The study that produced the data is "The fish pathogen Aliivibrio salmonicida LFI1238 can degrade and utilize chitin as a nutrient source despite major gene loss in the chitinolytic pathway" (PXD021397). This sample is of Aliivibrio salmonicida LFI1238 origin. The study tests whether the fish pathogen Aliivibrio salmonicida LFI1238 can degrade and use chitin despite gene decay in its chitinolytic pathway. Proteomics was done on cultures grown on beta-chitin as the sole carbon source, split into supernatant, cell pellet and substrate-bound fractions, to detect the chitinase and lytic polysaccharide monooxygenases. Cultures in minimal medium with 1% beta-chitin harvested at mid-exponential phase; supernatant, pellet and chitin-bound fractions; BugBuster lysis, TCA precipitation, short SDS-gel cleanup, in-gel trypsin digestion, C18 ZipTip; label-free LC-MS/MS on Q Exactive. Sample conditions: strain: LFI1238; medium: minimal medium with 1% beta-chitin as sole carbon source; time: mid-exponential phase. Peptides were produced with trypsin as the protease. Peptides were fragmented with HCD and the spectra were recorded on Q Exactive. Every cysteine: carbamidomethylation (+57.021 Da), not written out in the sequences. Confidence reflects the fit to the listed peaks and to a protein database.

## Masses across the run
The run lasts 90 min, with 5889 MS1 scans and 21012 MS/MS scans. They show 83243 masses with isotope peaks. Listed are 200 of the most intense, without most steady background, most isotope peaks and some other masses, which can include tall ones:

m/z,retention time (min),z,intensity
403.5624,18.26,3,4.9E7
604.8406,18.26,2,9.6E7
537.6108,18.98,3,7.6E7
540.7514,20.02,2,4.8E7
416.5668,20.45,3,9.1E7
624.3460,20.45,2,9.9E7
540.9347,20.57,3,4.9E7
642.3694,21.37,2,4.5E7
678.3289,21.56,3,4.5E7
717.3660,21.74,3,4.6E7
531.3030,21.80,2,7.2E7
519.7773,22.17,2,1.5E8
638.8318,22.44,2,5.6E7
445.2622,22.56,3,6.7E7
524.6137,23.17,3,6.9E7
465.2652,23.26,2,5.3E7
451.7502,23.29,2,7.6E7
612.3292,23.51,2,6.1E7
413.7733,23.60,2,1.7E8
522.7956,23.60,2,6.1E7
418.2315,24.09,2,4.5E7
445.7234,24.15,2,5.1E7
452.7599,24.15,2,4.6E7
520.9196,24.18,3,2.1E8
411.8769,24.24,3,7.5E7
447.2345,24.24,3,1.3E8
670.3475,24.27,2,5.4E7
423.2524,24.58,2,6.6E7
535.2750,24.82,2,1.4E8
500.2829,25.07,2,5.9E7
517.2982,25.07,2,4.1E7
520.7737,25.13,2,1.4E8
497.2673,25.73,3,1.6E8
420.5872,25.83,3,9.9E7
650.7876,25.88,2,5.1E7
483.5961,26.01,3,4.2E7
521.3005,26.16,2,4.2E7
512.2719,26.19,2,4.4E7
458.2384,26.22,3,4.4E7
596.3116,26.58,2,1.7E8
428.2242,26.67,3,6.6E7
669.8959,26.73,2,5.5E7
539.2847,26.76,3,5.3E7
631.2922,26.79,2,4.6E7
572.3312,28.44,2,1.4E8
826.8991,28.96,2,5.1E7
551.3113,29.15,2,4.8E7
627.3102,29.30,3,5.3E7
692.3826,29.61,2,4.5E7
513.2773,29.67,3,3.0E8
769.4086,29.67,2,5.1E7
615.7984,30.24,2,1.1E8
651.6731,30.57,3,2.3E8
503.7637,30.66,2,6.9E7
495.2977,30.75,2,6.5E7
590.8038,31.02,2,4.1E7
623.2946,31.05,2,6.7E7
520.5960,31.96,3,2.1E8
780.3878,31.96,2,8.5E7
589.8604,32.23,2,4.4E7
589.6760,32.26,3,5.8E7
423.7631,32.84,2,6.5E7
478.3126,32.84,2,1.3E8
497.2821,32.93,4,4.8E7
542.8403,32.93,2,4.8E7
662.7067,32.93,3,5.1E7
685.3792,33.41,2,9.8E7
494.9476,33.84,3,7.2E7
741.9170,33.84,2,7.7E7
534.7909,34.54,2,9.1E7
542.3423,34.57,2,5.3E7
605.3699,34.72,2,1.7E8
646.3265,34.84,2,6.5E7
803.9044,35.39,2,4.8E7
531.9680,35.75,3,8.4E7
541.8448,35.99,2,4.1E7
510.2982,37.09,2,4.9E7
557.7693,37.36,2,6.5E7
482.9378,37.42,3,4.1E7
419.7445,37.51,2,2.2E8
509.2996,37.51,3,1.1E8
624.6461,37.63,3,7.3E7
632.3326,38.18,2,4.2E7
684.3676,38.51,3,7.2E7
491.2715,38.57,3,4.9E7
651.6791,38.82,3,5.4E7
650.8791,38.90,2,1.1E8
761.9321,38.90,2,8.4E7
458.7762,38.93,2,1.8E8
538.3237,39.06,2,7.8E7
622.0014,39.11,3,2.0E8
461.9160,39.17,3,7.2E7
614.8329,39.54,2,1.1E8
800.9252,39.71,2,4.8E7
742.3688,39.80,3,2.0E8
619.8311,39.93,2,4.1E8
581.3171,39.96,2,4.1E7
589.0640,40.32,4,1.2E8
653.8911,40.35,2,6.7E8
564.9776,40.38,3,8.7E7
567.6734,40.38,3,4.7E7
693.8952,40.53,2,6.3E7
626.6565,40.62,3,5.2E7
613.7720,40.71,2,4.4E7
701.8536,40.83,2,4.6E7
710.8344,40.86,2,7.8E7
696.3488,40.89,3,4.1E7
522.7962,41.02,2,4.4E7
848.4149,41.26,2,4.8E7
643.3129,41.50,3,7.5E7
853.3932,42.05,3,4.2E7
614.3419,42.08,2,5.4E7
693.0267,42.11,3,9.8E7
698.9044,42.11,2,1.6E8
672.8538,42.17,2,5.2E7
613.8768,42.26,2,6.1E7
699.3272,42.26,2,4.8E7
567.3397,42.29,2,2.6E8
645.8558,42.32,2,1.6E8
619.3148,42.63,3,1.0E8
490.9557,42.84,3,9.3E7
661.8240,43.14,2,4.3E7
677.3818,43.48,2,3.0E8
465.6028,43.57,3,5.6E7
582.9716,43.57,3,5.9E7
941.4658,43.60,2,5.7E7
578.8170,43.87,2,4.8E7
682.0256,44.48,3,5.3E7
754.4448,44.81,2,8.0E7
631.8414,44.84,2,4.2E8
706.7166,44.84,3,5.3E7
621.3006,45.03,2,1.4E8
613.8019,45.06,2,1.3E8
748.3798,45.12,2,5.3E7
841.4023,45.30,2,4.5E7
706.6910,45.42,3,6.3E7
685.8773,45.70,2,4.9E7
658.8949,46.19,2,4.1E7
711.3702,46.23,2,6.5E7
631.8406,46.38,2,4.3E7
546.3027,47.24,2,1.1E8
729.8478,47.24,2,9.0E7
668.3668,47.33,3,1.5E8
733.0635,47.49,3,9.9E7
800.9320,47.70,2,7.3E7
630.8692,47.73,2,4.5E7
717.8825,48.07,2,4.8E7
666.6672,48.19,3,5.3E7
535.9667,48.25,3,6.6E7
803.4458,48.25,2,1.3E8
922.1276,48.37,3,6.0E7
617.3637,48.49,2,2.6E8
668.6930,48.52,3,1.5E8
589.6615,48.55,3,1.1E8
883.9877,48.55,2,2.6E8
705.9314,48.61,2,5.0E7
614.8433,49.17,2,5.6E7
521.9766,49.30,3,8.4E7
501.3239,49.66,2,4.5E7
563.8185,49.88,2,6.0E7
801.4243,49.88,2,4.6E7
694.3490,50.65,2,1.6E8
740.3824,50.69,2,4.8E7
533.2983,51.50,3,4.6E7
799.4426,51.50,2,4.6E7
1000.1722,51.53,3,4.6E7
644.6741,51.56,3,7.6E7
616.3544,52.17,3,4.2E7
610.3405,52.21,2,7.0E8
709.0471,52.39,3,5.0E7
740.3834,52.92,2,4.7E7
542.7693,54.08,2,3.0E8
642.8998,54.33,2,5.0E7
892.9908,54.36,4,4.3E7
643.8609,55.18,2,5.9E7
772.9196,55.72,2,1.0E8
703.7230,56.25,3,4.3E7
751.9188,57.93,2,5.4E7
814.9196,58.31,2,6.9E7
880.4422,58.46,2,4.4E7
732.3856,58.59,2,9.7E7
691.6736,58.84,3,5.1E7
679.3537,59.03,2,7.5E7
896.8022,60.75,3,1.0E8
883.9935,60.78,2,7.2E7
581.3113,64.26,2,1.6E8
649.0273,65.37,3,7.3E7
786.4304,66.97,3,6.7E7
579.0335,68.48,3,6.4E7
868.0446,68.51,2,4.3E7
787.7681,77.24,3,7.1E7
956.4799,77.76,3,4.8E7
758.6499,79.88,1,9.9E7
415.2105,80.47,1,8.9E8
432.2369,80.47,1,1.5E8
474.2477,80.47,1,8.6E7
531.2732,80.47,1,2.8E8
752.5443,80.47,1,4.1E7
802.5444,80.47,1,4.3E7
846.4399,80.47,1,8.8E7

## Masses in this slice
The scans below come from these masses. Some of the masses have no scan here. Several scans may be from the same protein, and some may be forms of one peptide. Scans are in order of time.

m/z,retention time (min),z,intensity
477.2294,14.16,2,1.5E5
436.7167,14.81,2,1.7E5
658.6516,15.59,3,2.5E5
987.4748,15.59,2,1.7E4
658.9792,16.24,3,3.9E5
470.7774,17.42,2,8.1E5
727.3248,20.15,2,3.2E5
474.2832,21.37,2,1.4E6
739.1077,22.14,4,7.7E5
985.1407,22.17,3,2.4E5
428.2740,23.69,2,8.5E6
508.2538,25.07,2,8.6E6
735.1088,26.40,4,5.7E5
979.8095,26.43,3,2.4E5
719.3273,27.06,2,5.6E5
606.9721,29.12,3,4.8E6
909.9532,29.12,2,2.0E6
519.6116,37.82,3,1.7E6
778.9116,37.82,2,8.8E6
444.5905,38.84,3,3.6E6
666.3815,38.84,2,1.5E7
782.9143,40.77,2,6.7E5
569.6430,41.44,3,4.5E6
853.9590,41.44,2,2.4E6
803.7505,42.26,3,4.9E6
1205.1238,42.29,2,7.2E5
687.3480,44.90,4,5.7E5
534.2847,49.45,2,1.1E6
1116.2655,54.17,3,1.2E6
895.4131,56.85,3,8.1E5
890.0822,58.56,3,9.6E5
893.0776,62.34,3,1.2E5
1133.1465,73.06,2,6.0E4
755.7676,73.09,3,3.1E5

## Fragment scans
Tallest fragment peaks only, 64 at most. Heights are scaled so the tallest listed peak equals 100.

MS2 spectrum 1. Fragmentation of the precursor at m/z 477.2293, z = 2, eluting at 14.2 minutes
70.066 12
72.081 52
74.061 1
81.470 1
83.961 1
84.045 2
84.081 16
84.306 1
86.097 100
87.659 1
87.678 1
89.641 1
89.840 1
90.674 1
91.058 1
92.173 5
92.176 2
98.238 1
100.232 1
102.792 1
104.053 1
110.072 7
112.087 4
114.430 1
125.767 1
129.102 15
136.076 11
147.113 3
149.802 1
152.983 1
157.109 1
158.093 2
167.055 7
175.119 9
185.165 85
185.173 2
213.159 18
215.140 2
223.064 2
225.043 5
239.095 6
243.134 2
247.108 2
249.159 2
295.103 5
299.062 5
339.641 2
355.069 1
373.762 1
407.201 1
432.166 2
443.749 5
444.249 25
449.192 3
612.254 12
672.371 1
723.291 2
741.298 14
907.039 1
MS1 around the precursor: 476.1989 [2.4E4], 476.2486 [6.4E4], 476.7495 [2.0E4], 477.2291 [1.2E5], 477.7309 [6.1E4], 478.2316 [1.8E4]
Candidate sequences: {"VIEYNCR": "probable"}
Fragment ions: 175.119: y1, 449.192: y3, 612.254: y4, 741.298: y5, 213.159: b2, 157.109: y1-H2O, 158.093: y1-NH3, 432.166: y3-NH3, 723.291: y5-H2O, 185.165: a2, 215.140: internal IE-CO, 243.134: internal IE, 72.081: imm V, 84.045: imm E-H2O, 86.097: imm L/I, 112.087: imm R-NH3, 136.076: imm Y

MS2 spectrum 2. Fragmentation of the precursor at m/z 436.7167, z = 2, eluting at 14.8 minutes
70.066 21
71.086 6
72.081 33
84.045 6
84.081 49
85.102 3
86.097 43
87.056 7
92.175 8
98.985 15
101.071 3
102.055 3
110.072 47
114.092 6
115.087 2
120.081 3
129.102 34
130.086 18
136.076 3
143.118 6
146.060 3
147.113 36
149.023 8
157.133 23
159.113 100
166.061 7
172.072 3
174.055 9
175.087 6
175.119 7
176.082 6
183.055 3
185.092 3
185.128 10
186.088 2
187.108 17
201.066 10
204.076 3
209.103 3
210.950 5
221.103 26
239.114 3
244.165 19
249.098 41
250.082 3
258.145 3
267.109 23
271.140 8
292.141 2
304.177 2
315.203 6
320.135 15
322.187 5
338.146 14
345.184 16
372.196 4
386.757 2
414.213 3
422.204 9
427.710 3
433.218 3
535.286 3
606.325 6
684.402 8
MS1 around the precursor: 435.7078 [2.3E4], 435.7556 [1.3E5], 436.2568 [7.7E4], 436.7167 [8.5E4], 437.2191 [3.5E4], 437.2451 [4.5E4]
Candidate sequences: {"EHALGW(+31.99)K": "probable"}
Fragment ions: 147.113: y1, 422.204: y3, 535.286: y4, 606.325: y5, 372.196: y6²⁺, 267.109: b2, 338.146: b3, 129.102: y1-H2O, 130.086: y1-NH3, 249.098: b2-H2O, 320.135: b3-H2O, 433.218: b4-H2O, 102.055: a1, 239.114: a2, 427.710: precursor-H2O²⁺, 322.187: internal HAL, 84.045: imm E-H2O, 84.081: imm K-NH3, 86.097: imm L/I, 110.072: imm H

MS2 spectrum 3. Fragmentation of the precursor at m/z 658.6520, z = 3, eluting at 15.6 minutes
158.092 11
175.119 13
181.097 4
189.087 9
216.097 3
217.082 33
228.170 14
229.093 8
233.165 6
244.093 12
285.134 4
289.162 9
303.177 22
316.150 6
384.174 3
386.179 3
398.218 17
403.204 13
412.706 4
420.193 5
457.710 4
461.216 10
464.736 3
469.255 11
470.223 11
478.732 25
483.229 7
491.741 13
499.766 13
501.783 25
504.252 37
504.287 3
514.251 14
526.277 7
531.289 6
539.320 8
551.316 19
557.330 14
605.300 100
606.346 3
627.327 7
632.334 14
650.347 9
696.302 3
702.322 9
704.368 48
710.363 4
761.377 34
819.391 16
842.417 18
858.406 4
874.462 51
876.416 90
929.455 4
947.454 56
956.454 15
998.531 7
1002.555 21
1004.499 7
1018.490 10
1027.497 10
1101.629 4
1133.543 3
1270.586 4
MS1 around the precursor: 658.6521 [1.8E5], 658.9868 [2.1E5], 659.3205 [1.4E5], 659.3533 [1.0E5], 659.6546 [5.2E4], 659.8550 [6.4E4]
Candidate sequences: {"IFHAGTTNNAAGDVTTNGGR": "secure"}
Fragment ions: 175.119: y1, 289.162: y3, 403.204: y4, 504.252: y5, 605.300: y6, 704.368: y7, 819.391: y8, 876.416: y9, 947.454: y10, 1018.490: y11, 398.218: b3, 469.255: b4, 526.277: b5, 627.327: b6, 842.417: b8, 956.454: b9, 478.732: b9²⁺, 1027.497: b10, 514.251: b10²⁺, 1270.586: b13, 158.092: y1-NH3, 386.179: y4-NH3, 858.406: y9-H2O, 710.363: b7-H2O, 412.706: b8-H2O²⁺, 470.223: b9-NH3²⁺, 233.165: a2, 216.097: internal TN, 229.093: internal NN, 244.093: internal AGD, 285.134: internal FH
Likely co-fragmented peptide: SEVKLETVEQR/2 at m/z 659.35, with 217.082: b2, 303.177: y2, 316.150: b3, 531.289: y4, 557.330: b5, 632.334: y5, 761.377: y6, 874.462: y7, 1002.555: y8, 1101.629: y9

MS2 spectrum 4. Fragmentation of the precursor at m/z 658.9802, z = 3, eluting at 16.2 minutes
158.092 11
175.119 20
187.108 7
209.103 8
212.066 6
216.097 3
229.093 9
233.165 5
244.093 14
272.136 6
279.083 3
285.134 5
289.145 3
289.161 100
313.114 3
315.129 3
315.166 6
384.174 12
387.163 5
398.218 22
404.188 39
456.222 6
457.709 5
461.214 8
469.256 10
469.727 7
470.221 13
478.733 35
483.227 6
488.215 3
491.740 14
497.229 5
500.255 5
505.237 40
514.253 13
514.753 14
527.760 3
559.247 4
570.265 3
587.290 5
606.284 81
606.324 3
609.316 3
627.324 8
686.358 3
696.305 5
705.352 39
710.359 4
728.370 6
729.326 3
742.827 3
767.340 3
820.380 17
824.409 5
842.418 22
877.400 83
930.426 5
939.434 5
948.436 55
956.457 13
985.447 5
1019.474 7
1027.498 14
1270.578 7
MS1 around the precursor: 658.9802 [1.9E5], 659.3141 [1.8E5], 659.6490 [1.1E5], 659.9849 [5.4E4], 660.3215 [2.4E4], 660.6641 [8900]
Against scan 3, the neutral mass is about 0.98 Da heavier. Shared peaks include that scan's b8, b9, b9²⁺, b10, b10²⁺, b13, y1 and y3. Shifted by that mass: scan 3's y4 to 404.188, y5 to 505.237, y6 to 606.284, y7 to 705.352, y8 to 820.380.
Candidate sequences: {"IFHAGTTNNAAGDVTTN(+0.98)GGR": "secure"}
Fragment ions: 175.119: y1, 289.161: y3, 404.188: y4, 505.237: y5, 606.284: y6, 705.352: y7, 820.380: y8, 877.400: y9, 948.436: y10, 1019.474: y11, 398.218: b3, 469.256: b4, 627.324: b6, 728.370: b7, 842.418: b8, 956.457: b9, 478.733: b9²⁺, 1027.498: b10, 514.253: b10²⁺, 1270.578: b13, 158.092: y1-NH3, 272.136: y3-NH3, 387.163: y4-NH3, 930.426: y10-H2O, 609.316: b6-H2O, 710.359: b7-H2O, 824.409: b8-H2O, 939.434: b9-NH3, 469.727: b9-H2O²⁺, 470.221: b9-NH3²⁺, 233.165: a2, 209.103: internal HA, 216.097: internal TN, 229.093: internal NN, 244.093: internal AGD, 285.134: internal FH, 315.129: internal AAGD, 514.753: b10²⁺ isotope

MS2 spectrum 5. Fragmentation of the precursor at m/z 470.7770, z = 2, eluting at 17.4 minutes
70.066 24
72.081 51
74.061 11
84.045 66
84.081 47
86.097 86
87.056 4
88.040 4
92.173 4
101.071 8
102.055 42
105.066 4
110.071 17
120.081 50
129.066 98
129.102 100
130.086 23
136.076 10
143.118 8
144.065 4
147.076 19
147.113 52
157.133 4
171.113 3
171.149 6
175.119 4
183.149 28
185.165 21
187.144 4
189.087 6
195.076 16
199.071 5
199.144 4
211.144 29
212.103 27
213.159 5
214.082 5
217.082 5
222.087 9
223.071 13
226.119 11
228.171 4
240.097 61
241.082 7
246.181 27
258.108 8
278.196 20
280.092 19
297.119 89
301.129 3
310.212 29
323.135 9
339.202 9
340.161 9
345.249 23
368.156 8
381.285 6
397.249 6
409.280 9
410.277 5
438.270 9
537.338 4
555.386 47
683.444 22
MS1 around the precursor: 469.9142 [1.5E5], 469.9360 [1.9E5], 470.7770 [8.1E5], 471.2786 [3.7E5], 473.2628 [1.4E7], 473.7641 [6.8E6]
Candidate sequences: {"EQGAPIVVK": "secure"}
Fragment ions: 147.113: y1, 246.181: y2, 345.249: y3, 555.386: y5, 278.196: y5²⁺, 683.444: y7, 258.108: b2, 129.102: y1-H2O, 130.086: y1-NH3, 228.171: y2-H2O, 240.097: b2-H2O, 241.082: b2-NH3, 297.119: b3-H2O, 368.156: b4-H2O, 102.055: a1, 129.066: internal GA, 171.149: internal VV-CO, 183.149: internal PI-CO, 185.165: internal IV-CO, 199.144: internal VV, 211.144: internal PI, 213.159: internal IV, 226.119: internal GAP, 310.212: internal PIV, 339.202: internal GAPI, 409.280: internal PIVV, 70.066: imm P, 72.081: imm V, 84.045: imm E-H2O, 84.081: imm K-NH3, 86.097: imm L/I, 101.071: imm Q

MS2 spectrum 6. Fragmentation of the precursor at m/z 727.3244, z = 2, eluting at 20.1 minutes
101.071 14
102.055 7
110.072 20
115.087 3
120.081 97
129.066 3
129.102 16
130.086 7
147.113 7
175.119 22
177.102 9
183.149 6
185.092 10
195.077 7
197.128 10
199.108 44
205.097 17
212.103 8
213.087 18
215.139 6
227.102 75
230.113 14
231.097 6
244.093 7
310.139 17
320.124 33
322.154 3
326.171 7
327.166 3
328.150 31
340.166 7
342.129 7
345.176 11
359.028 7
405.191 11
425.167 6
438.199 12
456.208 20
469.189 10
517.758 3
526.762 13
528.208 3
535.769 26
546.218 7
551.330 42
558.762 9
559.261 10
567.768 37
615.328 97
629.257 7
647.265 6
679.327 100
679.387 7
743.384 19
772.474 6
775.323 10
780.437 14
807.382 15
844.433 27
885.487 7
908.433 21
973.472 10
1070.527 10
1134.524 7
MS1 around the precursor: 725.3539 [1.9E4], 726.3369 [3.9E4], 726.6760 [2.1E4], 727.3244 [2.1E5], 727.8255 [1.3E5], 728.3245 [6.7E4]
Candidate sequences: {"FGDPETQPIM(+15.99)M(+15.99)R": "secure"}
Fragment ions: 175.119: y1, 322.154: y2, 469.189: y3, 679.327: y5, 807.382: y6, 908.433: y7, 1134.524: y9, 567.768: y9²⁺, 205.097: b2, 320.124: b3, 546.218: b5, 647.265: b6, 775.323: b7, 405.191: y3-CH4SO, 615.328: y5-CH4SO, 743.384: y6-CH4SO, 844.433: y7-CH4SO, 973.472: y8-CH4SO, 1070.527: y9-CH4SO, 535.769: y9-CH4SO²⁺, 558.762: y9-H2O²⁺, 528.208: b5-H2O, 629.257: b6-H2O, 177.102: a2, 310.139: internal PET-H2O, 327.166: internal TQP, 328.150: internal PET, 342.129: internal DPE, 456.208: internal PETQ, 101.071: imm Q, 102.055: imm E, 120.081: imm F, 559.261: y9-H2O²⁺ isotope

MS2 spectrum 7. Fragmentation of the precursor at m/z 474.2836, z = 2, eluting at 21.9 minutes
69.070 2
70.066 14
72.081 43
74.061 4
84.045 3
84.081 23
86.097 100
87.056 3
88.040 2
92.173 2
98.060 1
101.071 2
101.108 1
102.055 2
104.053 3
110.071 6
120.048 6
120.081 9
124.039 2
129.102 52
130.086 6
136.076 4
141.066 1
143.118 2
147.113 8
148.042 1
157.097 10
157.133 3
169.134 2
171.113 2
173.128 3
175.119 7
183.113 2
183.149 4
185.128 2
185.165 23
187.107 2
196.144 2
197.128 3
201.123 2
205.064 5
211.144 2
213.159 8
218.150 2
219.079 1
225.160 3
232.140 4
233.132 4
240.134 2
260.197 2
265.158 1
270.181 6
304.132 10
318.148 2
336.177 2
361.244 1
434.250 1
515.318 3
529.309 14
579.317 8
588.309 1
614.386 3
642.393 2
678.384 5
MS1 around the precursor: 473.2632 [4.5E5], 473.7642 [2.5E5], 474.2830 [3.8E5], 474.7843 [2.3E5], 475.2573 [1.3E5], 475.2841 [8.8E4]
Candidate sequences: {"GVIVAM(+15.99)TLK": "secure"}
Fragment ions: 147.113: y1, 260.197: y2, 361.244: y3, 579.317: y5, 678.384: y6, 157.097: b2, 270.181: b3, 130.086: y1-NH3, 515.318: y5-CH4SO, 614.386: y6-CH4SO, 129.102: a2, 143.118: internal VA-CO, 171.113: internal VA, 185.165: internal VI-CO, 213.159: internal VI, 219.079: internal AM(+15.99), 318.148: internal VAM(+15.99), 72.081: imm V, 74.061: imm T, 84.081: imm K-NH3, 86.097: imm L/I, 101.108: imm K, 104.053: imm M

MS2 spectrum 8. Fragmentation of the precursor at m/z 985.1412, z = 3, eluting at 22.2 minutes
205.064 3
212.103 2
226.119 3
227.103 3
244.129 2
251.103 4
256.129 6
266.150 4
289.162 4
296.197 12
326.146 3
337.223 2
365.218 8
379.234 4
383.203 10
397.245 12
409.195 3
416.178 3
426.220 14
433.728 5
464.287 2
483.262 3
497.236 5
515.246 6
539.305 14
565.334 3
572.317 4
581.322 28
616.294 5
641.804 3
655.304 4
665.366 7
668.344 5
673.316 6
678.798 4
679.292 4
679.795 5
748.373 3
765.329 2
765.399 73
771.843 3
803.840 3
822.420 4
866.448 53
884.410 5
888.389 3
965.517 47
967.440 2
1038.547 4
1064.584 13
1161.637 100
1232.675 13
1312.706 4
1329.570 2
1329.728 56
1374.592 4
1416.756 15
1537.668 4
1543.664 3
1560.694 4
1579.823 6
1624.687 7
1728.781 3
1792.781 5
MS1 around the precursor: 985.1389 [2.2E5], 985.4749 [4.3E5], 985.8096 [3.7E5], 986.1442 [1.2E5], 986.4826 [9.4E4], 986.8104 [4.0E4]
Candidate sequences: {"VGDKDTGPNTGGM(+15.99)GAYSPAPVVTPEIHNR": "secure"}
Fragment ions: 289.162: y2, 426.220: y3, 539.305: y4, 668.344: y5, 765.399: y6, 383.203: y6²⁺, 866.448: y7, 433.728: y7²⁺, 965.517: y8, 483.262: y8²⁺, 1064.584: y9, 1161.637: y10, 581.322: y10²⁺, 1232.675: y11, 1329.728: y12, 665.366: y12²⁺, 1416.756: y13, 1579.823: y14, 515.246: b5, 616.294: b6, 673.316: b7, 884.410: b9, 1374.592: b15, 1537.668: b16, 1624.687: b17, 1792.781: b19, 409.195: y3-NH3, 748.373: y6-NH3, 572.317: y10-H2O²⁺, 1312.706: y12-NH3, 497.236: b5-H2O, 655.304: b7-H2O, 967.440: b10-H2O, 678.798: b15-H2O²⁺, 679.292: b15-NH3²⁺, 1560.694: b17-CH4SO, 803.840: b17-H2O²⁺, 1728.781: b19-CH4SO, 244.129: a3, 205.064: internal GM(+15.99), 212.103: internal PN, 227.103: internal PE, 251.103: internal YS, 256.129: internal TGP, 266.150: internal PAP, 296.197: internal PVV, 365.218: internal PAPV, 397.245: internal PVVT, 416.178: internal GDKD, 464.287: internal PAPVV, 565.334: internal PAPVVT, 679.795: b15-NH3²⁺ isotope

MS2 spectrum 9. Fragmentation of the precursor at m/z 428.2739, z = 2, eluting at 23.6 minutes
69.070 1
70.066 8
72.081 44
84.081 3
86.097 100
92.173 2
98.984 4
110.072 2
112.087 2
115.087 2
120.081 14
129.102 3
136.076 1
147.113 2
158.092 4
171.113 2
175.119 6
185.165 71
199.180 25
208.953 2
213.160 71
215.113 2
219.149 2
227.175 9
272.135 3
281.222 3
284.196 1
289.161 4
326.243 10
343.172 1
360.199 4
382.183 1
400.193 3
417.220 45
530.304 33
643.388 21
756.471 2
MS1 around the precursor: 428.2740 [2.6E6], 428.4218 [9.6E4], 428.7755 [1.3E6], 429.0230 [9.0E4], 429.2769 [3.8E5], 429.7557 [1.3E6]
Candidate sequences: {"VLIIGAGGR": "secure"}
Fragment ions: 175.119: y1, 289.161: y3, 360.199: y4, 417.220: y5, 530.304: y6, 643.388: y7, 756.471: y8, 213.160: b2, 326.243: b3, 158.092: y1-NH3, 215.113: y2-NH3, 272.135: y3-NH3, 343.172: y4-NH3, 400.193: y5-NH3, 185.165: a2, 171.113: internal IG, 199.180: internal LI-CO, 227.175: internal LI, 284.196: internal IIG, 72.081: imm V, 86.097: imm L/I, 112.087: imm R-NH3

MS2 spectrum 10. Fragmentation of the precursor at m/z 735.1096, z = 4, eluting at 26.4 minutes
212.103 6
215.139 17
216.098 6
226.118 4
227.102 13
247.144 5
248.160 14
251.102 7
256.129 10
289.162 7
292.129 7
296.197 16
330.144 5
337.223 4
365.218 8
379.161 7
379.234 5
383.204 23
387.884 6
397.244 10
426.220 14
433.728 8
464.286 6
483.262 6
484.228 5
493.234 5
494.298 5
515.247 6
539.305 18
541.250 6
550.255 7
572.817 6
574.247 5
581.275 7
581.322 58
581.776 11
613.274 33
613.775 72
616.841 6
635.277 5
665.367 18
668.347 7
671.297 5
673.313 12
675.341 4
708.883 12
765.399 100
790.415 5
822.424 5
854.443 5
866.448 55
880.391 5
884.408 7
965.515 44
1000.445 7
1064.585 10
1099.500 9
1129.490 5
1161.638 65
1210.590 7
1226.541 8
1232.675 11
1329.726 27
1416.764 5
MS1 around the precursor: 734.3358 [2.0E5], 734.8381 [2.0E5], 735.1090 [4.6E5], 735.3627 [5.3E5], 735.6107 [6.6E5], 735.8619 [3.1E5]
Relative to scan 8, the neutral mass is about 15.99 Da lighter. Recurring here: scan 8's y8²⁺, y9, y10, y10²⁺, y11, y12, y12²⁺ and y13.
Candidate sequences: {"VGDKDTGPNTGGMGAYSPAPVVTPEIHNR": "secure"}
Fragment ions: 289.162: y2, 426.220: y3, 539.305: y4, 668.347: y5, 765.399: y6, 383.204: y6²⁺, 866.448: y7, 433.728: y7²⁺, 965.515: y8, 483.262: y8²⁺, 1064.585: y9, 1161.638: y10, 581.322: y10²⁺, 387.884: y10³⁺, 1232.675: y11, 616.841: y11²⁺, 1329.726: y12, 665.367: y12²⁺, 1416.764: y13, 708.883: y13²⁺, 790.415: y14²⁺, 854.443: y16²⁺, 515.247: b5, 673.313: b7, 884.408: b9, 493.234: b10²⁺, 1099.500: b12, 550.255: b12²⁺, 484.228: b10-H2O²⁺, 541.250: b12-H2O²⁺, 635.277: b14-H2O²⁺, 671.297: b15-NH3²⁺, 880.391: b19-NH3²⁺, 212.103: internal PN, 216.098: internal NT, 227.102: internal PE, 251.102: internal YS, 256.129: internal TGP, 292.129: internal GAY, 296.197: internal PVV, 365.218: internal PAPV, 379.161: internal GAYS, 397.244: internal PVVT, 464.286: internal PAPVV, 494.298: internal PVVTP

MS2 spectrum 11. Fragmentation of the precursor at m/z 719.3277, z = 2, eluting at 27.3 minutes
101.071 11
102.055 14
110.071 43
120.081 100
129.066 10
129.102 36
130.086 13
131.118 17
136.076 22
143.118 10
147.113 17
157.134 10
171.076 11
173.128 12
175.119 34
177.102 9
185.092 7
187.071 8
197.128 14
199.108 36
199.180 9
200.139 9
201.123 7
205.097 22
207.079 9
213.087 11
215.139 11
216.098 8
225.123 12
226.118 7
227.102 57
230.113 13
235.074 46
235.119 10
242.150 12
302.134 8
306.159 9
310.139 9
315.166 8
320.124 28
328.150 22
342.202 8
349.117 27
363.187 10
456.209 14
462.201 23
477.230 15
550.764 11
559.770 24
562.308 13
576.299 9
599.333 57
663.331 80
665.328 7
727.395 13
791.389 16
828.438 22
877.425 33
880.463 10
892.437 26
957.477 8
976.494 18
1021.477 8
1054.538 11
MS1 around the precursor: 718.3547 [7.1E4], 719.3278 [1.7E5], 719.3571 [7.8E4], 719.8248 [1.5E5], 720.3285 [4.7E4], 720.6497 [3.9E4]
Relative to scan 6, this peptide measures about 15.99 Da lighter. Shared peaks include scan 6's b2, b3 and y1. Moved by the same mass, divided by the ion's charge: that scan's y2 to 306.159, y5 to 663.331, y6 to 791.389, y7 to 892.437, y9²⁺ to 559.770.
Candidate sequences: {"FGDPETQPIM(+15.99)MR": "probable", "FGDPETQPIMM(+15.99)R": "outside chance"}
Too few site-determining ions to place the modification firmly.
Fragment ions for the leading candidate: 175.119: y1, 306.159: y2, 663.331: y5, 791.389: y6, 892.437: y7, 1021.477: y8, 559.770: y9²⁺, 205.097: b2, 320.124: b3, 599.333: y5-CH4SO, 727.395: y6-CH4SO, 828.438: y7-CH4SO, 957.477: y8-CH4SO, 1054.538: y9-CH4SO, 550.764: y9-H2O²⁺, 177.102: a2, 310.139: internal PET-H2O, 328.150: internal PET, 456.209: internal PETQ, 101.071: imm Q, 102.055: imm E, 120.081: imm F

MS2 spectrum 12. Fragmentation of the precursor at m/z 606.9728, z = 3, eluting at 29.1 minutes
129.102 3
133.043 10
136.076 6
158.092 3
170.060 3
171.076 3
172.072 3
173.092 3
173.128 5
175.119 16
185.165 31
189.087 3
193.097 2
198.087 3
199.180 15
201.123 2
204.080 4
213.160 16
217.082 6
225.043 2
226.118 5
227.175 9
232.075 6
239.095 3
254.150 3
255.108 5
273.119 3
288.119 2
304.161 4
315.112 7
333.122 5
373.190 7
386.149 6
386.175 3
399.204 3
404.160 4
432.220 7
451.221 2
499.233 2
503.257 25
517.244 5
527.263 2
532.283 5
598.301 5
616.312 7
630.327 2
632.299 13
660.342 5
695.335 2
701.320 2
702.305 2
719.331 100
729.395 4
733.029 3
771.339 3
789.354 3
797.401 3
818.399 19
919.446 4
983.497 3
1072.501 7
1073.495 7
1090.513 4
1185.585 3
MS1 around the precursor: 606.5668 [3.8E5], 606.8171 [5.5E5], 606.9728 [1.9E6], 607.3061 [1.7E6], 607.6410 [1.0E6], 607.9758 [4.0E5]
Candidate sequences: {"VLCATALGNTVSEAQER": "secure"}
Fragment ions: 175.119: y1, 304.161: y2, 432.220: y3, 503.257: y4, 632.299: y5, 719.331: y6, 818.399: y7, 919.446: y8, 517.244: y9²⁺, 1090.513: y10, 213.160: b2, 373.190: b3, 616.312: b6, 729.395: b7, 158.092: y1-NH3, 701.320: y6-H2O, 702.305: y6-NH3, 451.221: y8-H2O²⁺, 1072.501: y10-H2O, 1185.585: y11-H2O, 527.263: b5-H2O, 598.301: b6-H2O, 983.497: b10-H2O, 185.165: a2, 172.072: internal GN, 173.092: internal AT, 173.128: internal TV-CO, 189.087: internal SE-CO, 201.123: internal TV, 204.080: internal CA-CO, 217.082: internal SE, 232.075: internal CA, 255.108: internal GNT-H2O, 273.119: internal GNT, 288.119: internal SEA, 315.112: internal CAT-H2O, 333.122: internal CAT, 404.160: internal CATA, 133.043: imm C(cam), 1073.495: y10-H2O isotope

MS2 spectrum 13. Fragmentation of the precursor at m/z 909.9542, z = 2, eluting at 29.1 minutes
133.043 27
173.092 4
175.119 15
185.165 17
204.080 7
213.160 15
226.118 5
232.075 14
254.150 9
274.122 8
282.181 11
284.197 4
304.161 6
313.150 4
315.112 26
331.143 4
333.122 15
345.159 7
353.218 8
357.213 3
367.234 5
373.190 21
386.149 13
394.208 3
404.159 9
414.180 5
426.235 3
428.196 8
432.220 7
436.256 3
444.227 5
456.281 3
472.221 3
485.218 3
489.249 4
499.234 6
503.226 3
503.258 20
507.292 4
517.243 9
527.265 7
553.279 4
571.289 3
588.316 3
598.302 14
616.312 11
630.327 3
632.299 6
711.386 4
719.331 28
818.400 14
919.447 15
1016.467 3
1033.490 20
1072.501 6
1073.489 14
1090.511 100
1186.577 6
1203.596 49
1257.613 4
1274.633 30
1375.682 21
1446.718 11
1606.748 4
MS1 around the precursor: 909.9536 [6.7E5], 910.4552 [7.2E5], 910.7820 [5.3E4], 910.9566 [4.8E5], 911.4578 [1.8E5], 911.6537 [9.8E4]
The same neutral mass as scan 12, at another charge and at about the same time. Recurring here: that scan's y3, y4, y5, y6, y7, y8, y9²⁺ and y10.
Candidate sequences: {"VLCATALGNTVSEAQER": "secure"}
Fragment ions: 175.119: y1, 304.161: y2, 432.220: y3, 503.258: y4, 632.299: y5, 719.331: y6, 818.400: y7, 919.447: y8, 1033.490: y9, 517.243: y9²⁺, 1090.511: y10, 1203.596: y11, 1274.633: y12, 1375.682: y13, 1446.718: y14, 1606.748: y15, 213.160: b2, 373.190: b3, 444.227: b4, 616.312: b6, 1016.467: y9-NH3, 1072.501: y10-H2O, 1073.489: y10-NH3, 1186.577: y11-NH3, 1257.613: y12-NH3, 527.265: b5-H2O, 598.302: b6-H2O, 711.386: b7-H2O, 185.165: a2, 588.316: a6, 173.092: internal AT, 204.080: internal CA-CO, 232.075: internal CA, 274.122: internal LC, 315.112: internal CAT-H2O, 333.122: internal CAT, 345.159: internal LCA, 357.213: internal ATAL, 404.159: internal CATA, 133.043: imm C(cam)

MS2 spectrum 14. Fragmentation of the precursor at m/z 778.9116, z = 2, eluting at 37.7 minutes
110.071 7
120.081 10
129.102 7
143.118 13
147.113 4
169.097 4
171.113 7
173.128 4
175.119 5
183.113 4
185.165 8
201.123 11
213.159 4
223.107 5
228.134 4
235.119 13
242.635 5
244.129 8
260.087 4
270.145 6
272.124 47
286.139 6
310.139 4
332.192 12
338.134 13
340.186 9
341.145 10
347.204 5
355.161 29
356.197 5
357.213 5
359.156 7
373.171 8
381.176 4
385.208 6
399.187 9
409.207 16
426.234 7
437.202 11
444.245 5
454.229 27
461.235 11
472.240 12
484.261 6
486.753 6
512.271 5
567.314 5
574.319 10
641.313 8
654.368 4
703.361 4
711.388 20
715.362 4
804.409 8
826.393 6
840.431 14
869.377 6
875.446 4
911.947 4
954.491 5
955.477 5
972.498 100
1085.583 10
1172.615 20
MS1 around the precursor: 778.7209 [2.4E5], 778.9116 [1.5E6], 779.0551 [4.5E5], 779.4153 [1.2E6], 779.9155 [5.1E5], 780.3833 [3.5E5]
Candidate sequences: {"GDVISLPATELEGQK": "secure"}
Fragment ions: 147.113: y1, 332.192: y3, 461.235: y4, 574.319: y5, 703.361: y6, 804.409: y7, 875.446: y8, 972.498: y9, 486.753: y9²⁺, 1085.583: y10, 1172.615: y11, 272.124: b3, 385.208: b4, 472.240: b5, 129.102: y1-H2O, 954.491: y9-H2O, 955.477: y9-NH3, 454.229: b5-H2O, 567.314: b6-H2O, 244.129: a3, 357.213: a4, 444.245: a5, 169.097: internal PA, 173.128: internal IS-CO, 183.113: internal IS-H2O, 185.165: internal VI-CO, 201.123: internal IS, 213.159: internal VI, 270.145: internal PAT, 399.187: internal PATE, 512.271: internal PATEL, 641.313: internal PATELE

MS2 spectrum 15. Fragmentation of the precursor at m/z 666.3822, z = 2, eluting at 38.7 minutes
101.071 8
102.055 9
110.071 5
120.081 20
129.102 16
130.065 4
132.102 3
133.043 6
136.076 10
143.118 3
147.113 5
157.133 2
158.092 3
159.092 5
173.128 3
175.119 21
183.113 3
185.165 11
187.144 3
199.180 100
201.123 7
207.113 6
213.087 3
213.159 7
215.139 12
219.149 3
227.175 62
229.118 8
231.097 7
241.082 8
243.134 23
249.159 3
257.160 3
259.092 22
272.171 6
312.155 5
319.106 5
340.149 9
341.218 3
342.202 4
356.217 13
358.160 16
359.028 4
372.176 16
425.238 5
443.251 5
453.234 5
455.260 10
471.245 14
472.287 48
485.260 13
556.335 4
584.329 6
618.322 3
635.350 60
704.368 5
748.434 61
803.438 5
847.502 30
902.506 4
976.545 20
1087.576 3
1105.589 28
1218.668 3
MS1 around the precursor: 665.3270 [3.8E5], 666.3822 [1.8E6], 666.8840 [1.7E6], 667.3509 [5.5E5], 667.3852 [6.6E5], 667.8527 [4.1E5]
Candidate sequences: {"ILEEVIYPTVR": "secure"}
Fragment ions: 175.119: y1, 472.287: y4, 635.350: y5, 748.434: y6, 847.502: y7, 976.545: y8, 1105.589: y9, 1218.668: y10, 227.175: b2, 356.217: b3, 485.260: b4, 584.329: b5, 158.092: y1-NH3, 257.160: y2-NH3, 455.260: y4-NH3, 618.322: y5-NH3, 1087.576: y9-H2O, 199.180: a2, 556.335: a5, 173.128: internal TV-CO, 183.113: internal TV-H2O, 185.165: internal VI-CO, 201.123: internal TV, 213.159: internal VI, 215.139: internal LE-CO, 229.118: internal EV, 231.097: internal EE-CO, 241.082: internal EE-H2O, 243.134: internal LE, 259.092: internal EE, 340.149: internal EEV-H2O, 342.202: internal EVI, 358.160: internal EEV, 372.176: internal LEE, 471.245: internal LEEV, 102.055: imm E, 136.076: imm Y
Likely co-fragmented peptide: SACIVVGVFEPR/2 at m/z 667.35, with 272.171: y2, 319.106: b3, 704.368: y6, 803.438: y7, 902.506: y8

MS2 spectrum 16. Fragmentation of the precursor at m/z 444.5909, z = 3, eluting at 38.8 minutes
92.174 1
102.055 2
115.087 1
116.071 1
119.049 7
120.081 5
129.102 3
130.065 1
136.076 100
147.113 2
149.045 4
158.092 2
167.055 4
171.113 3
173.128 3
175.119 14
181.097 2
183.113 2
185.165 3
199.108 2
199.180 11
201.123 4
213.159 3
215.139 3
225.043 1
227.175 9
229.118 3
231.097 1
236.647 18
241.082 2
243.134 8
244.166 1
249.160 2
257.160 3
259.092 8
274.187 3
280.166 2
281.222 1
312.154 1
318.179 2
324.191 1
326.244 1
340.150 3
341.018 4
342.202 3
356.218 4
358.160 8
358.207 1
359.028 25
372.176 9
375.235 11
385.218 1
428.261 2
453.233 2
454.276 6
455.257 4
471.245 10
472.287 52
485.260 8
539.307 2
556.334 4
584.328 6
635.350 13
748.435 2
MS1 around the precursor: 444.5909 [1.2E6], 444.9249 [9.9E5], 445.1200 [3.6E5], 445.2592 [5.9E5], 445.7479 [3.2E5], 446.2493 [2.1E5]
Same neutral mass as scan 15, at another charge and at about the same time. Recurring here: scan 15's b2, b3, b4, b5, y1, y4, y5 and y6.
Candidate sequences: {"ILEEVIYPTVR": "secure"}
Fragment ions: 175.119: y1, 274.187: y2, 375.235: y3, 472.287: y4, 236.647: y4²⁺, 635.350: y5, 318.179: y5²⁺, 748.435: y6, 227.175: b2, 356.218: b3, 485.260: b4, 584.328: b5, 158.092: y1-NH3, 257.160: y2-NH3, 358.207: y3-NH3, 454.276: y4-H2O, 455.257: y4-NH3, 199.180: a2, 556.334: a5, 171.113: internal PT-CO, 173.128: internal TV-CO, 181.097: internal PT-H2O, 183.113: internal TV-H2O, 185.165: internal VI-CO, 199.108: internal PT, 201.123: internal TV, 213.159: internal VI, 215.139: internal LE-CO, 229.118: internal EV, 231.097: internal EE-CO, 241.082: internal EE-H2O, 243.134: internal LE, 259.092: internal EE, 324.191: internal EVI-H2O, 340.150: internal EEV-H2O, 342.202: internal EVI, 358.160: internal EEV, 372.176: internal LEE, 471.245: internal LEEV, 102.055: imm E, 136.076: imm Y

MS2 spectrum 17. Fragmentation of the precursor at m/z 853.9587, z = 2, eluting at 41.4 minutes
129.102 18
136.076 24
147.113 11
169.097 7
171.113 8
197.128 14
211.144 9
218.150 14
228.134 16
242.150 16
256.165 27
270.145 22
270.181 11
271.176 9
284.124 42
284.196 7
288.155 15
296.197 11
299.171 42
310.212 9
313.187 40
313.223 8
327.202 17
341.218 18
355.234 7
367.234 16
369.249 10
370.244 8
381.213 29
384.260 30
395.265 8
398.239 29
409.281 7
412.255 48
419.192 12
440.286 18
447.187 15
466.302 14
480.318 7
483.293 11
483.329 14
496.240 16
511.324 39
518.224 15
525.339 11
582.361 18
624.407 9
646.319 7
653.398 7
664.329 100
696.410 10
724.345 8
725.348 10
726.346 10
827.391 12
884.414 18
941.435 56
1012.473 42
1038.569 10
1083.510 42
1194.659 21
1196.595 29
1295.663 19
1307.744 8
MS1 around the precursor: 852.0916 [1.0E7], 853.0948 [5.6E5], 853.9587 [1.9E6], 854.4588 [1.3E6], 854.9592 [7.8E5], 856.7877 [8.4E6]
Candidate sequences: {"AAIGVVLAAGGYPADYAK": "secure"}
Fragment ions: 147.113: y1, 218.150: y2, 381.213: y3, 496.240: y4, 664.329: y6, 827.391: y7, 884.414: y8, 941.435: y9, 1012.473: y10, 1083.510: y11, 1196.595: y12, 1295.663: y13, 256.165: b3, 313.187: b4, 412.255: b5, 511.324: b6, 624.407: b7, 129.102: y1-H2O, 646.319: y6-H2O, 384.260: a5, 483.329: a6, 169.097: internal PA, 171.113: internal IG, 242.150: internal AIG, 270.181: internal IGV, 284.124: internal PAD, 284.196: internal VLA, 341.218: internal AIGV, 355.234: internal VLAA, 369.249: internal IGVV, 447.187: internal YPAD, 518.224: internal PADYA, 136.076: imm Y

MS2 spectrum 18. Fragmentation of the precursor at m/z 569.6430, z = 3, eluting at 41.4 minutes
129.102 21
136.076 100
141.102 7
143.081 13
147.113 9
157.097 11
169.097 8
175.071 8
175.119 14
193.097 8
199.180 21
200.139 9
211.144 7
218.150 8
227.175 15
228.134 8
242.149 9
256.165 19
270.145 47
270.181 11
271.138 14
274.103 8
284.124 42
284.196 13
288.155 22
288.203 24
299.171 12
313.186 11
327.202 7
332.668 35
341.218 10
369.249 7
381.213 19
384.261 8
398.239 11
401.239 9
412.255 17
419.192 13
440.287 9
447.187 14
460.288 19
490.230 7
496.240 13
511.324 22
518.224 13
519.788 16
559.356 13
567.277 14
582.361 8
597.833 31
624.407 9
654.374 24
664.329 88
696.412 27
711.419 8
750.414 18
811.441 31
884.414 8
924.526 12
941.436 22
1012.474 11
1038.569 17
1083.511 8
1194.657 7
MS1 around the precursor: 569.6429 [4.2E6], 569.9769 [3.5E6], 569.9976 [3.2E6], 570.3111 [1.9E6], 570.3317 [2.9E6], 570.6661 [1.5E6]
The same neutral mass as scan 17, at another charge and at about the same time. Shared peaks include scan 17's y2, y3, y4, y6, y8, y9, y10 and y11.
Candidate sequences: {"AAIGVVLAAGGYPADYAK": "secure"}
Fragment ions: 147.113: y1, 218.150: y2, 381.213: y3, 496.240: y4, 567.277: y5, 664.329: y6, 332.668: y6²⁺, 884.414: y8, 941.436: y9, 1012.474: y10, 1083.511: y11, 143.081: b2, 256.165: b3, 313.186: b4, 412.255: b5, 511.324: b6, 624.407: b7, 129.102: y1-H2O, 200.139: y2-H2O, 384.261: a5, 242.149: internal AIG, 270.181: internal IGV, 284.124: internal PAD, 284.196: internal VLA, 341.218: internal AIGV, 369.249: internal IGVV, 447.187: internal YPAD, 518.224: internal PADYA, 136.076: imm Y
Likely co-fragmented peptide: SSILLGVNIDHVATLR/3 at m/z 570.00, with 175.071: b2, 175.119: y1, 288.155: b3, 288.203: y2, 401.239: b4, 460.288: y4, 559.356: y5, 696.412: y6, 811.441: y7, 924.526: y8, 1038.569: y9, 1194.657: y11

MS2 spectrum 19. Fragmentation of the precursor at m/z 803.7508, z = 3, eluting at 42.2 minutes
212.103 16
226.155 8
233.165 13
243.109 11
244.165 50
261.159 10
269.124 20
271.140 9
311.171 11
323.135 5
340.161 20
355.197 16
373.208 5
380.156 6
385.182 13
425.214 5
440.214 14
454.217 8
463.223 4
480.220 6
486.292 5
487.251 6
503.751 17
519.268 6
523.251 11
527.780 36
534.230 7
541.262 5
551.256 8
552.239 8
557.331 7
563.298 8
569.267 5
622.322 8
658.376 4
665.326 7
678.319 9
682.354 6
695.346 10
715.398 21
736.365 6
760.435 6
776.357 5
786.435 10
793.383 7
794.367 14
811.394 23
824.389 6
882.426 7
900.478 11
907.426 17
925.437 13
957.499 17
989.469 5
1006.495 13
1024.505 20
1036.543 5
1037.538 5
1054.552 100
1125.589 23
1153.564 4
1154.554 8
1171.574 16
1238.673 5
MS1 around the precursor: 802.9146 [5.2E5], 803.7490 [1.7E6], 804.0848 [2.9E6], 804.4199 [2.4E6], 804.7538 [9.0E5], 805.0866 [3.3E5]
Candidate sequences: {"AAQNPNVETVFIAPGNAGTALEPK": "secure"}
Fragment ions: 244.165: y2, 373.208: y3, 486.292: y4, 557.331: y5, 658.376: y6, 715.398: y7, 786.435: y8, 900.478: y9, 957.499: y10, 1054.552: y11, 527.780: y11²⁺, 1125.589: y12, 563.298: y12²⁺, 1238.673: y13, 271.140: b3, 385.182: b4, 695.346: b7, 824.389: b8, 925.437: b9, 1024.505: b10, 1171.574: b11, 226.155: y2-H2O, 355.197: y3-H2O, 1036.543: y11-H2O, 519.268: y11-NH3²⁺, 678.319: b7-NH3, 907.426: b9-H2O, 1006.495: b10-H2O, 1153.564: b11-H2O, 1154.554: b11-NH3, 212.103: internal NP, 233.165: internal FI-CO, 243.109: internal QN, 261.159: internal FI, 269.124: internal PGN, 311.171: internal PNV, 340.161: internal QNP, 425.214: internal NPNV, 440.214: internal PNVE, 541.262: internal PNVET, 1037.538: y11-H2O isotope

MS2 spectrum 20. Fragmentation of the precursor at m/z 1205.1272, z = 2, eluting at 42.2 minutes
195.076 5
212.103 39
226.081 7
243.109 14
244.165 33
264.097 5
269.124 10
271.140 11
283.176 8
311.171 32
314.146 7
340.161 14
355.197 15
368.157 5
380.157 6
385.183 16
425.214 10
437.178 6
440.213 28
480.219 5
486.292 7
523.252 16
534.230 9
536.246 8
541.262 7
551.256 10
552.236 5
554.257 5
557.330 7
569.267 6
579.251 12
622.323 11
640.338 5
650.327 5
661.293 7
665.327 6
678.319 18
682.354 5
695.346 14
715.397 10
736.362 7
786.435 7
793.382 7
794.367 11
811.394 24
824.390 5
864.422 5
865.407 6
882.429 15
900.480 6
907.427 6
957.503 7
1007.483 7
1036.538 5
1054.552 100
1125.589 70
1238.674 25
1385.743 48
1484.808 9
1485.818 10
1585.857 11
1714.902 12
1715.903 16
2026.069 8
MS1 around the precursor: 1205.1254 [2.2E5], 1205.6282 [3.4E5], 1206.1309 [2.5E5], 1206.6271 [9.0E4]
The same neutral mass as scan 19, in a different charge state and at about the same time. Recurring here: scan 19's y5, y7, y8, y9, y10, y11, y12 and y13.
Candidate sequences: {"AAQNPNVETVFIAPGNAGTALEPK": "secure"}
Fragment ions: 244.165: y2, 486.292: y4, 557.330: y5, 715.397: y7, 786.435: y8, 900.480: y9, 957.503: y10, 1054.552: y11, 1125.589: y12, 1238.674: y13, 1385.743: y14, 1484.808: y15, 1585.857: y16, 1714.902: y17, 271.140: b3, 385.183: b4, 695.346: b7, 824.390: b8, 355.197: y3-H2O, 1036.538: y11-H2O, 368.157: b4-NH3, 579.251: b6-NH3, 678.319: b7-NH3, 907.427: b9-H2O, 1007.483: b10-NH3, 212.103: internal NP, 243.109: internal QN, 269.124: internal PGN, 311.171: internal PNV, 314.146: internal AQN, 340.161: internal QNP, 425.214: internal NPNV, 440.213: internal PNVE, 541.262: internal PNVET, 1485.818: y15 isotope, 1715.903: y17 isotope

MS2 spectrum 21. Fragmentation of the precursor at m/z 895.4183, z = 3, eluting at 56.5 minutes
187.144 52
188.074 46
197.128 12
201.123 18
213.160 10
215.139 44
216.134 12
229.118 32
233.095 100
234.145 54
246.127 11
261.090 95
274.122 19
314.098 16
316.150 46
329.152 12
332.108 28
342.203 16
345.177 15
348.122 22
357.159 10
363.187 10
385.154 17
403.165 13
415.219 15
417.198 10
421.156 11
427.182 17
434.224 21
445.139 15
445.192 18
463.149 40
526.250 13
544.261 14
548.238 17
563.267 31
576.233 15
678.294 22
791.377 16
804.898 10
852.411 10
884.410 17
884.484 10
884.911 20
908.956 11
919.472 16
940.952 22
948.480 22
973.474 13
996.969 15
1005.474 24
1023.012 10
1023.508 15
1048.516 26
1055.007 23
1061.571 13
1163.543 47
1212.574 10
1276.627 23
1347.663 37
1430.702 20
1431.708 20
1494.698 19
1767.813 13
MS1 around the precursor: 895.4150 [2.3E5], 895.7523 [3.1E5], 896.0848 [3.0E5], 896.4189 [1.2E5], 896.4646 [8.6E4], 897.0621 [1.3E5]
Candidate sequences: {"MESDLVELCLM(+15.99)AIDEKLDEAESK": "secure"}
Fragment ions: 234.145: y2, 363.187: y3, 434.224: y4, 563.267: y5, 678.294: y6, 791.377: y7, 919.472: y8, 1048.516: y9, 1163.543: y10, 1276.627: y11, 1347.663: y12, 1494.698: y13, 1767.813: y15, 884.410: y15²⁺, 940.952: y16²⁺, 1005.474: y17²⁺, 1055.007: y18²⁺, 1212.574: y21²⁺, 261.090: b2, 348.122: b3, 463.149: b4, 576.233: b5, 216.134: y2-H2O, 345.177: y3-H2O, 417.198: y4-NH3, 1430.702: y13-CH4SO, 852.411: y15-CH4SO²⁺, 908.956: y16-CH4SO²⁺, 973.474: y17-CH4SO²⁺, 996.969: y17-NH3²⁺, 1023.012: y18-CH4SO²⁺, 445.139: b4-H2O, 233.095: a2, 548.238: a5, 201.123: internal DL-CO, 213.160: internal LV, 229.118: internal DL, 246.127: internal LC-CO, 274.122: internal LC, 314.098: internal ESD-H2O, 316.150: internal SDL, 332.108: internal ESD, 342.203: internal LVE, 385.154: internal ELC-H2O, 403.165: internal ELC, 415.219: internal SDLV, 421.156: internal CLM(+15.99), 445.192: internal ESDL, 884.911: y15²⁺ isotope, 1023.508: y18-CH4SO²⁺ isotope, 1431.708: y13-CH4SO isotope

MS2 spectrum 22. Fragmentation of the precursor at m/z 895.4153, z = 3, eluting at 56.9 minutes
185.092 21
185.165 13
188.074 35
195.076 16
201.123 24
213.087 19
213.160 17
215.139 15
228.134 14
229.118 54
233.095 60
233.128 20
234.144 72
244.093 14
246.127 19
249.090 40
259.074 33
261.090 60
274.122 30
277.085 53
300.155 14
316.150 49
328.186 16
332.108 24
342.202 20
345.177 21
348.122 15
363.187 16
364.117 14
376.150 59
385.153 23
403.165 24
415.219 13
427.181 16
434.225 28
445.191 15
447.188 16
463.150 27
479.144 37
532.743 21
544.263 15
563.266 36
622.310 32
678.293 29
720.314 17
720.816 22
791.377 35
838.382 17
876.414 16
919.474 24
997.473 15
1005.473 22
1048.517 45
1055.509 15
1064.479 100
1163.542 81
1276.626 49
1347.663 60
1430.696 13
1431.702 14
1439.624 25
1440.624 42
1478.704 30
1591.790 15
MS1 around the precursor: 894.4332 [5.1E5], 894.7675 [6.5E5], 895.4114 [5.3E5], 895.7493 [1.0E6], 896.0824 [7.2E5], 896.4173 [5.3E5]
The same precursor as scan 21 and at about the same time. A modification may sit on another residue here, which would move the fragments between the two sites. Shared peaks include that scan's y5, y6, y7, y8, y9, y10, y11 and y12.
Candidate sequences: {"M(+15.99)ESDLVELCLMAIDEKLDEAESK": "secure"}
Fragment ions: 234.144: y2, 363.187: y3, 434.225: y4, 563.266: y5, 678.293: y6, 791.377: y7, 919.474: y8, 1048.517: y9, 1163.542: y10, 1276.626: y11, 1347.663: y12, 1478.704: y13, 1591.790: y14, 876.414: y15²⁺, 997.473: y17²⁺, 277.085: b2, 364.117: b3, 479.144: b4, 345.177: y3-H2O, 213.087: b2-CH4SO, 259.074: b2-H2O, 249.090: a2, 185.165: internal LV-CO, 201.123: internal DL-CO, 213.160: internal LV, 229.118: internal DL, 246.127: internal LC-CO, 274.122: internal LC, 300.155: internal AID, 316.150: internal SDL, 328.186: internal DLV, 332.108: internal ESD, 342.202: internal LVE, 385.153: internal ELC-H2O, 403.165: internal ELC, 415.219: internal SDLV, 445.191: internal ESDL

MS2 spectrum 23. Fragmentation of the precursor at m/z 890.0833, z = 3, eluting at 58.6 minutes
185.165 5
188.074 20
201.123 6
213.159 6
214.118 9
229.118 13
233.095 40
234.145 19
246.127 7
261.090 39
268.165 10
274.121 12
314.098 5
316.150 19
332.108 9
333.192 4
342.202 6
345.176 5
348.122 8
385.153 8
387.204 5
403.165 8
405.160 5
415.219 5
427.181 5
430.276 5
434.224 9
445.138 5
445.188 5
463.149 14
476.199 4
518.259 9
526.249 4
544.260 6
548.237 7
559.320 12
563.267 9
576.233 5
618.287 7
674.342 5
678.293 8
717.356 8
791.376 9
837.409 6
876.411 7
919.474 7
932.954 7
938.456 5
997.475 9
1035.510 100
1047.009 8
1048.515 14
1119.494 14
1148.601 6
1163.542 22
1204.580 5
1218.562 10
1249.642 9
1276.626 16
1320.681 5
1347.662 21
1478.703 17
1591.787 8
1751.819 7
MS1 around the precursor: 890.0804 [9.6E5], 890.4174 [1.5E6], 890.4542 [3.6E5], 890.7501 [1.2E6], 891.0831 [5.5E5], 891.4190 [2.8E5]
Relative to scan 22, the neutral mass is about 16.00 Da lighter. Shared peaks include scan 22's y9, y10, y11, y12, y13, y14, y15²⁺ and y17²⁺. Moved by the same mass: scan 22's b2 to 261.090, b3 to 348.122, b4 to 463.149.
Candidate sequences: {"MESDLVELCLMAIDEKLDEAESK": "secure"}
Fragment ions: 234.145: y2, 434.224: y4, 563.267: y5, 678.293: y6, 791.376: y7, 919.474: y8, 1048.515: y9, 1163.542: y10, 1276.626: y11, 1347.662: y12, 1478.703: y13, 1591.787: y14, 1751.819: y15, 876.411: y15²⁺, 932.954: y16²⁺, 997.475: y17²⁺, 1047.009: y18²⁺, 1204.580: y21²⁺, 261.090: b2, 348.122: b3, 463.149: b4, 576.233: b5, 345.176: y3-H2O, 445.138: b4-H2O, 233.095: a2, 548.237: a5, 185.165: internal LV-CO, 201.123: internal DL-CO, 213.159: internal LV, 229.118: internal DL, 246.127: internal LC-CO, 274.121: internal LC, 314.098: internal ESD-H2O, 316.150: internal SDL, 332.108: internal ESD, 342.202: internal LVE, 385.153: internal ELC-H2O, 387.204: internal LCL, 403.165: internal ELC, 405.160: internal CLM, 415.219: internal SDLV, 476.199: internal CLMA

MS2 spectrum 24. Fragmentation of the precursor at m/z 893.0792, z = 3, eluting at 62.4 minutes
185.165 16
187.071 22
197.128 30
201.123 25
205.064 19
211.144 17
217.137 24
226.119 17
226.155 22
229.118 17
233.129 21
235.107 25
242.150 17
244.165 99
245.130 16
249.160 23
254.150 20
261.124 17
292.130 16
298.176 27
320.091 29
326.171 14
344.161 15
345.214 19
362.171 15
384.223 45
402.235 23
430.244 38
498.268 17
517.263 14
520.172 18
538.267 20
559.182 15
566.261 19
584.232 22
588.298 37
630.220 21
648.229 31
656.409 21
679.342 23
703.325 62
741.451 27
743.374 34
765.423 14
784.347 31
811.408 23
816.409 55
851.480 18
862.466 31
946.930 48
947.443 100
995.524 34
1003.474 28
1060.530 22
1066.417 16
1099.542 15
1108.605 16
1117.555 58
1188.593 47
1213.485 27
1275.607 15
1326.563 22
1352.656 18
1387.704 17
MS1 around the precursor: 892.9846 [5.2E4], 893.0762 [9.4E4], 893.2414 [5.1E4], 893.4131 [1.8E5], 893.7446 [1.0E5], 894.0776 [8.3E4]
Candidate sequences: {"GM(+15.99)DAEGAPYTGFLYAGLMIDADGTPK": "secure"}
Fragment ions: 244.165: y2, 345.214: y3, 402.235: y4, 517.263: y5, 588.298: y6, 703.325: y7, 816.409: y8, 947.443: y9, 1060.530: y10, 1117.555: y11, 1188.593: y12, 205.064: b2, 320.091: b3, 520.172: b5, 648.229: b7, 1066.417: b11, 1213.485: b12, 1326.563: b13, 226.155: y2-H2O, 384.223: y4-H2O, 1099.542: y11-H2O, 559.182: b6-H2O, 584.232: b7-CH4SO, 630.220: b7-H2O, 187.071: internal DA, 201.123: internal ID-CO, 217.137: internal LM-CO, 226.119: internal GAP, 229.118: internal ID, 233.129: internal PY-CO, 235.107: internal YA, 242.150: internal AGL, 245.130: internal LM, 261.124: internal PY, 292.130: internal YAG, 344.161: internal PYT-H2O, 362.171: internal PYT, 566.261: internal PYTGF, 679.342: internal PYTGFL

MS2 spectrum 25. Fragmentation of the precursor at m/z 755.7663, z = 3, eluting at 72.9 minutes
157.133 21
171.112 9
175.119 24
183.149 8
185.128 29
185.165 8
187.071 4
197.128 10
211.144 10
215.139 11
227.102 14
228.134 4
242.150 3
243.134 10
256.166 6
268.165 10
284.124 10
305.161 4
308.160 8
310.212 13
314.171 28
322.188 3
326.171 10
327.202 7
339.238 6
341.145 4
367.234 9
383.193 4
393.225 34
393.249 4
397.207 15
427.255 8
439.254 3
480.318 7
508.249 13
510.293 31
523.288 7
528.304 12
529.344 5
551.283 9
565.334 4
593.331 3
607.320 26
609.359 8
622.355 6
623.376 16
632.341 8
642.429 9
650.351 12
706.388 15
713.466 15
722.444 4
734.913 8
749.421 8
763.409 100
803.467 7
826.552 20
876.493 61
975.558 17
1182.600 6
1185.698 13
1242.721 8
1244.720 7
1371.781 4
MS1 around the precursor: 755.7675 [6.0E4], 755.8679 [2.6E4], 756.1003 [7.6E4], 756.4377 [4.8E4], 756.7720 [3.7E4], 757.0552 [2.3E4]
Candidate sequences: {"AIELTIVGPEGPLVIGVVDAFR": "secure"}
Fragment ions: 175.119: y1, 322.188: y2, 393.225: y3, 508.249: y4, 607.320: y5, 706.388: y6, 763.409: y7, 876.493: y8, 975.558: y9, 1185.698: y11, 1242.721: y12, 734.913: y14²⁺, 185.128: b2, 314.171: b3, 427.255: b4, 528.304: b5, 305.161: y2-NH3, 510.293: b5-H2O, 623.376: b6-H2O, 722.444: b7-H2O, 157.133: a2, 171.112: internal IG, 183.149: internal PL-CO, 187.071: internal EG, 197.128: internal LT-H2O, 211.144: internal PL, 215.139: internal LT, 227.102: internal PE, 243.134: internal IE, 256.166: internal GVV, 268.165: internal GPL, 284.124: internal GPE, 310.212: internal PLV, 341.145: internal GPEG, 367.234: internal IVGP, 383.193: internal VGPE, 397.207: internal EGPL, 480.318: internal PLVIG, 593.331: internal PEGPLV

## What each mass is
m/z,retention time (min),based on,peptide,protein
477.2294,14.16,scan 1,VIEYNCR,purD
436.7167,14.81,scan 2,EHALGW(+31.99)K,purD
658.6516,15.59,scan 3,IFHAGTTNNAAGDVTTNGGR,purD
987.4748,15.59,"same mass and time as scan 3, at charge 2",IFHAGTTNNAAGDVTTNGGR,purD
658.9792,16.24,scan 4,IFHAGTTNNAAGDVTTN(+0.98)GGR,purD
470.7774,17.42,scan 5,EQGAPIVVK,purD
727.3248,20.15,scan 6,FGDPETQPIM(+15.99)M(+15.99)R,purD
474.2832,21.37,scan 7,GVIVAM(+15.99)TLK,purD
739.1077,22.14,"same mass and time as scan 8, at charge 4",VGDKDTGPNTGGM(+15.99)GAYSPAPVVTPEIHNR,purD
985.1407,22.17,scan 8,VGDKDTGPNTGGM(+15.99)GAYSPAPVVTPEIHNR,purD
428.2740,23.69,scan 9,VLIIGAGGR,purD
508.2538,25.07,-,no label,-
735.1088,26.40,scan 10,VGDKDTGPNTGGMGAYSPAPVVTPEIHNR,purD
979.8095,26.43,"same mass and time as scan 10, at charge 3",VGDKDTGPNTGGMGAYSPAPVVTPEIHNR,purD
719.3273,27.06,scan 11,FGDPETQPIM(+15.99)MR (site uncertain),purD
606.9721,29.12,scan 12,VLCATALGNTVSEAQER,purD
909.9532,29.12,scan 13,VLCATALGNTVSEAQER,purD
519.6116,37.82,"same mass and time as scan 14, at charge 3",GDVISLPATELEGQK,purD
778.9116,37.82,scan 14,GDVISLPATELEGQK,purD
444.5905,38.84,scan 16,ILEEVIYPTVR,purD
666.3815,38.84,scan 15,ILEEVIYPTVR,purD
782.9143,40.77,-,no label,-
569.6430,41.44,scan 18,AAIGVVLAAGGYPADYAK,purD
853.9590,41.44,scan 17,AAIGVVLAAGGYPADYAK,purD
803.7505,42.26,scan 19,AAQNPNVETVFIAPGNAGTALEPK,purD
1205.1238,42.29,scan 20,AAQNPNVETVFIAPGNAGTALEPK,purD
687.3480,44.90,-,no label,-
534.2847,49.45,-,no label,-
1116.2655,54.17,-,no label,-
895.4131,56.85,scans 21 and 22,MESDLVELCLM(+15.99)AIDEKLDEAESK,purD
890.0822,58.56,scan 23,MESDLVELCLMAIDEKLDEAESK,purD
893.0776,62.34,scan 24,GM(+15.99)DAEGAPYTGFLYAGLMIDADGTPK,purD
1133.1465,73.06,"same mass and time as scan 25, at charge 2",AIELTIVGPEGPLVIGVVDAFR,purD
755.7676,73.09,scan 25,AIELTIVGPEGPLVIGVVDAFR,purD

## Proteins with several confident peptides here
- Scans 1, 2, 3, 4, 5, 6, 7, 8, 9, 10, 11, 12, 13, 14, 15, 16, 17, 18, 19, 20, 21, 22, 23, 24 and 25: 16 peptides of Phosphoribosylamine--glycine ligase (purD, B6ENA9). These scans cover residues 3-42, 64-85, 137-145, 154-162, 218-325 and 330-399 of its 430 residues.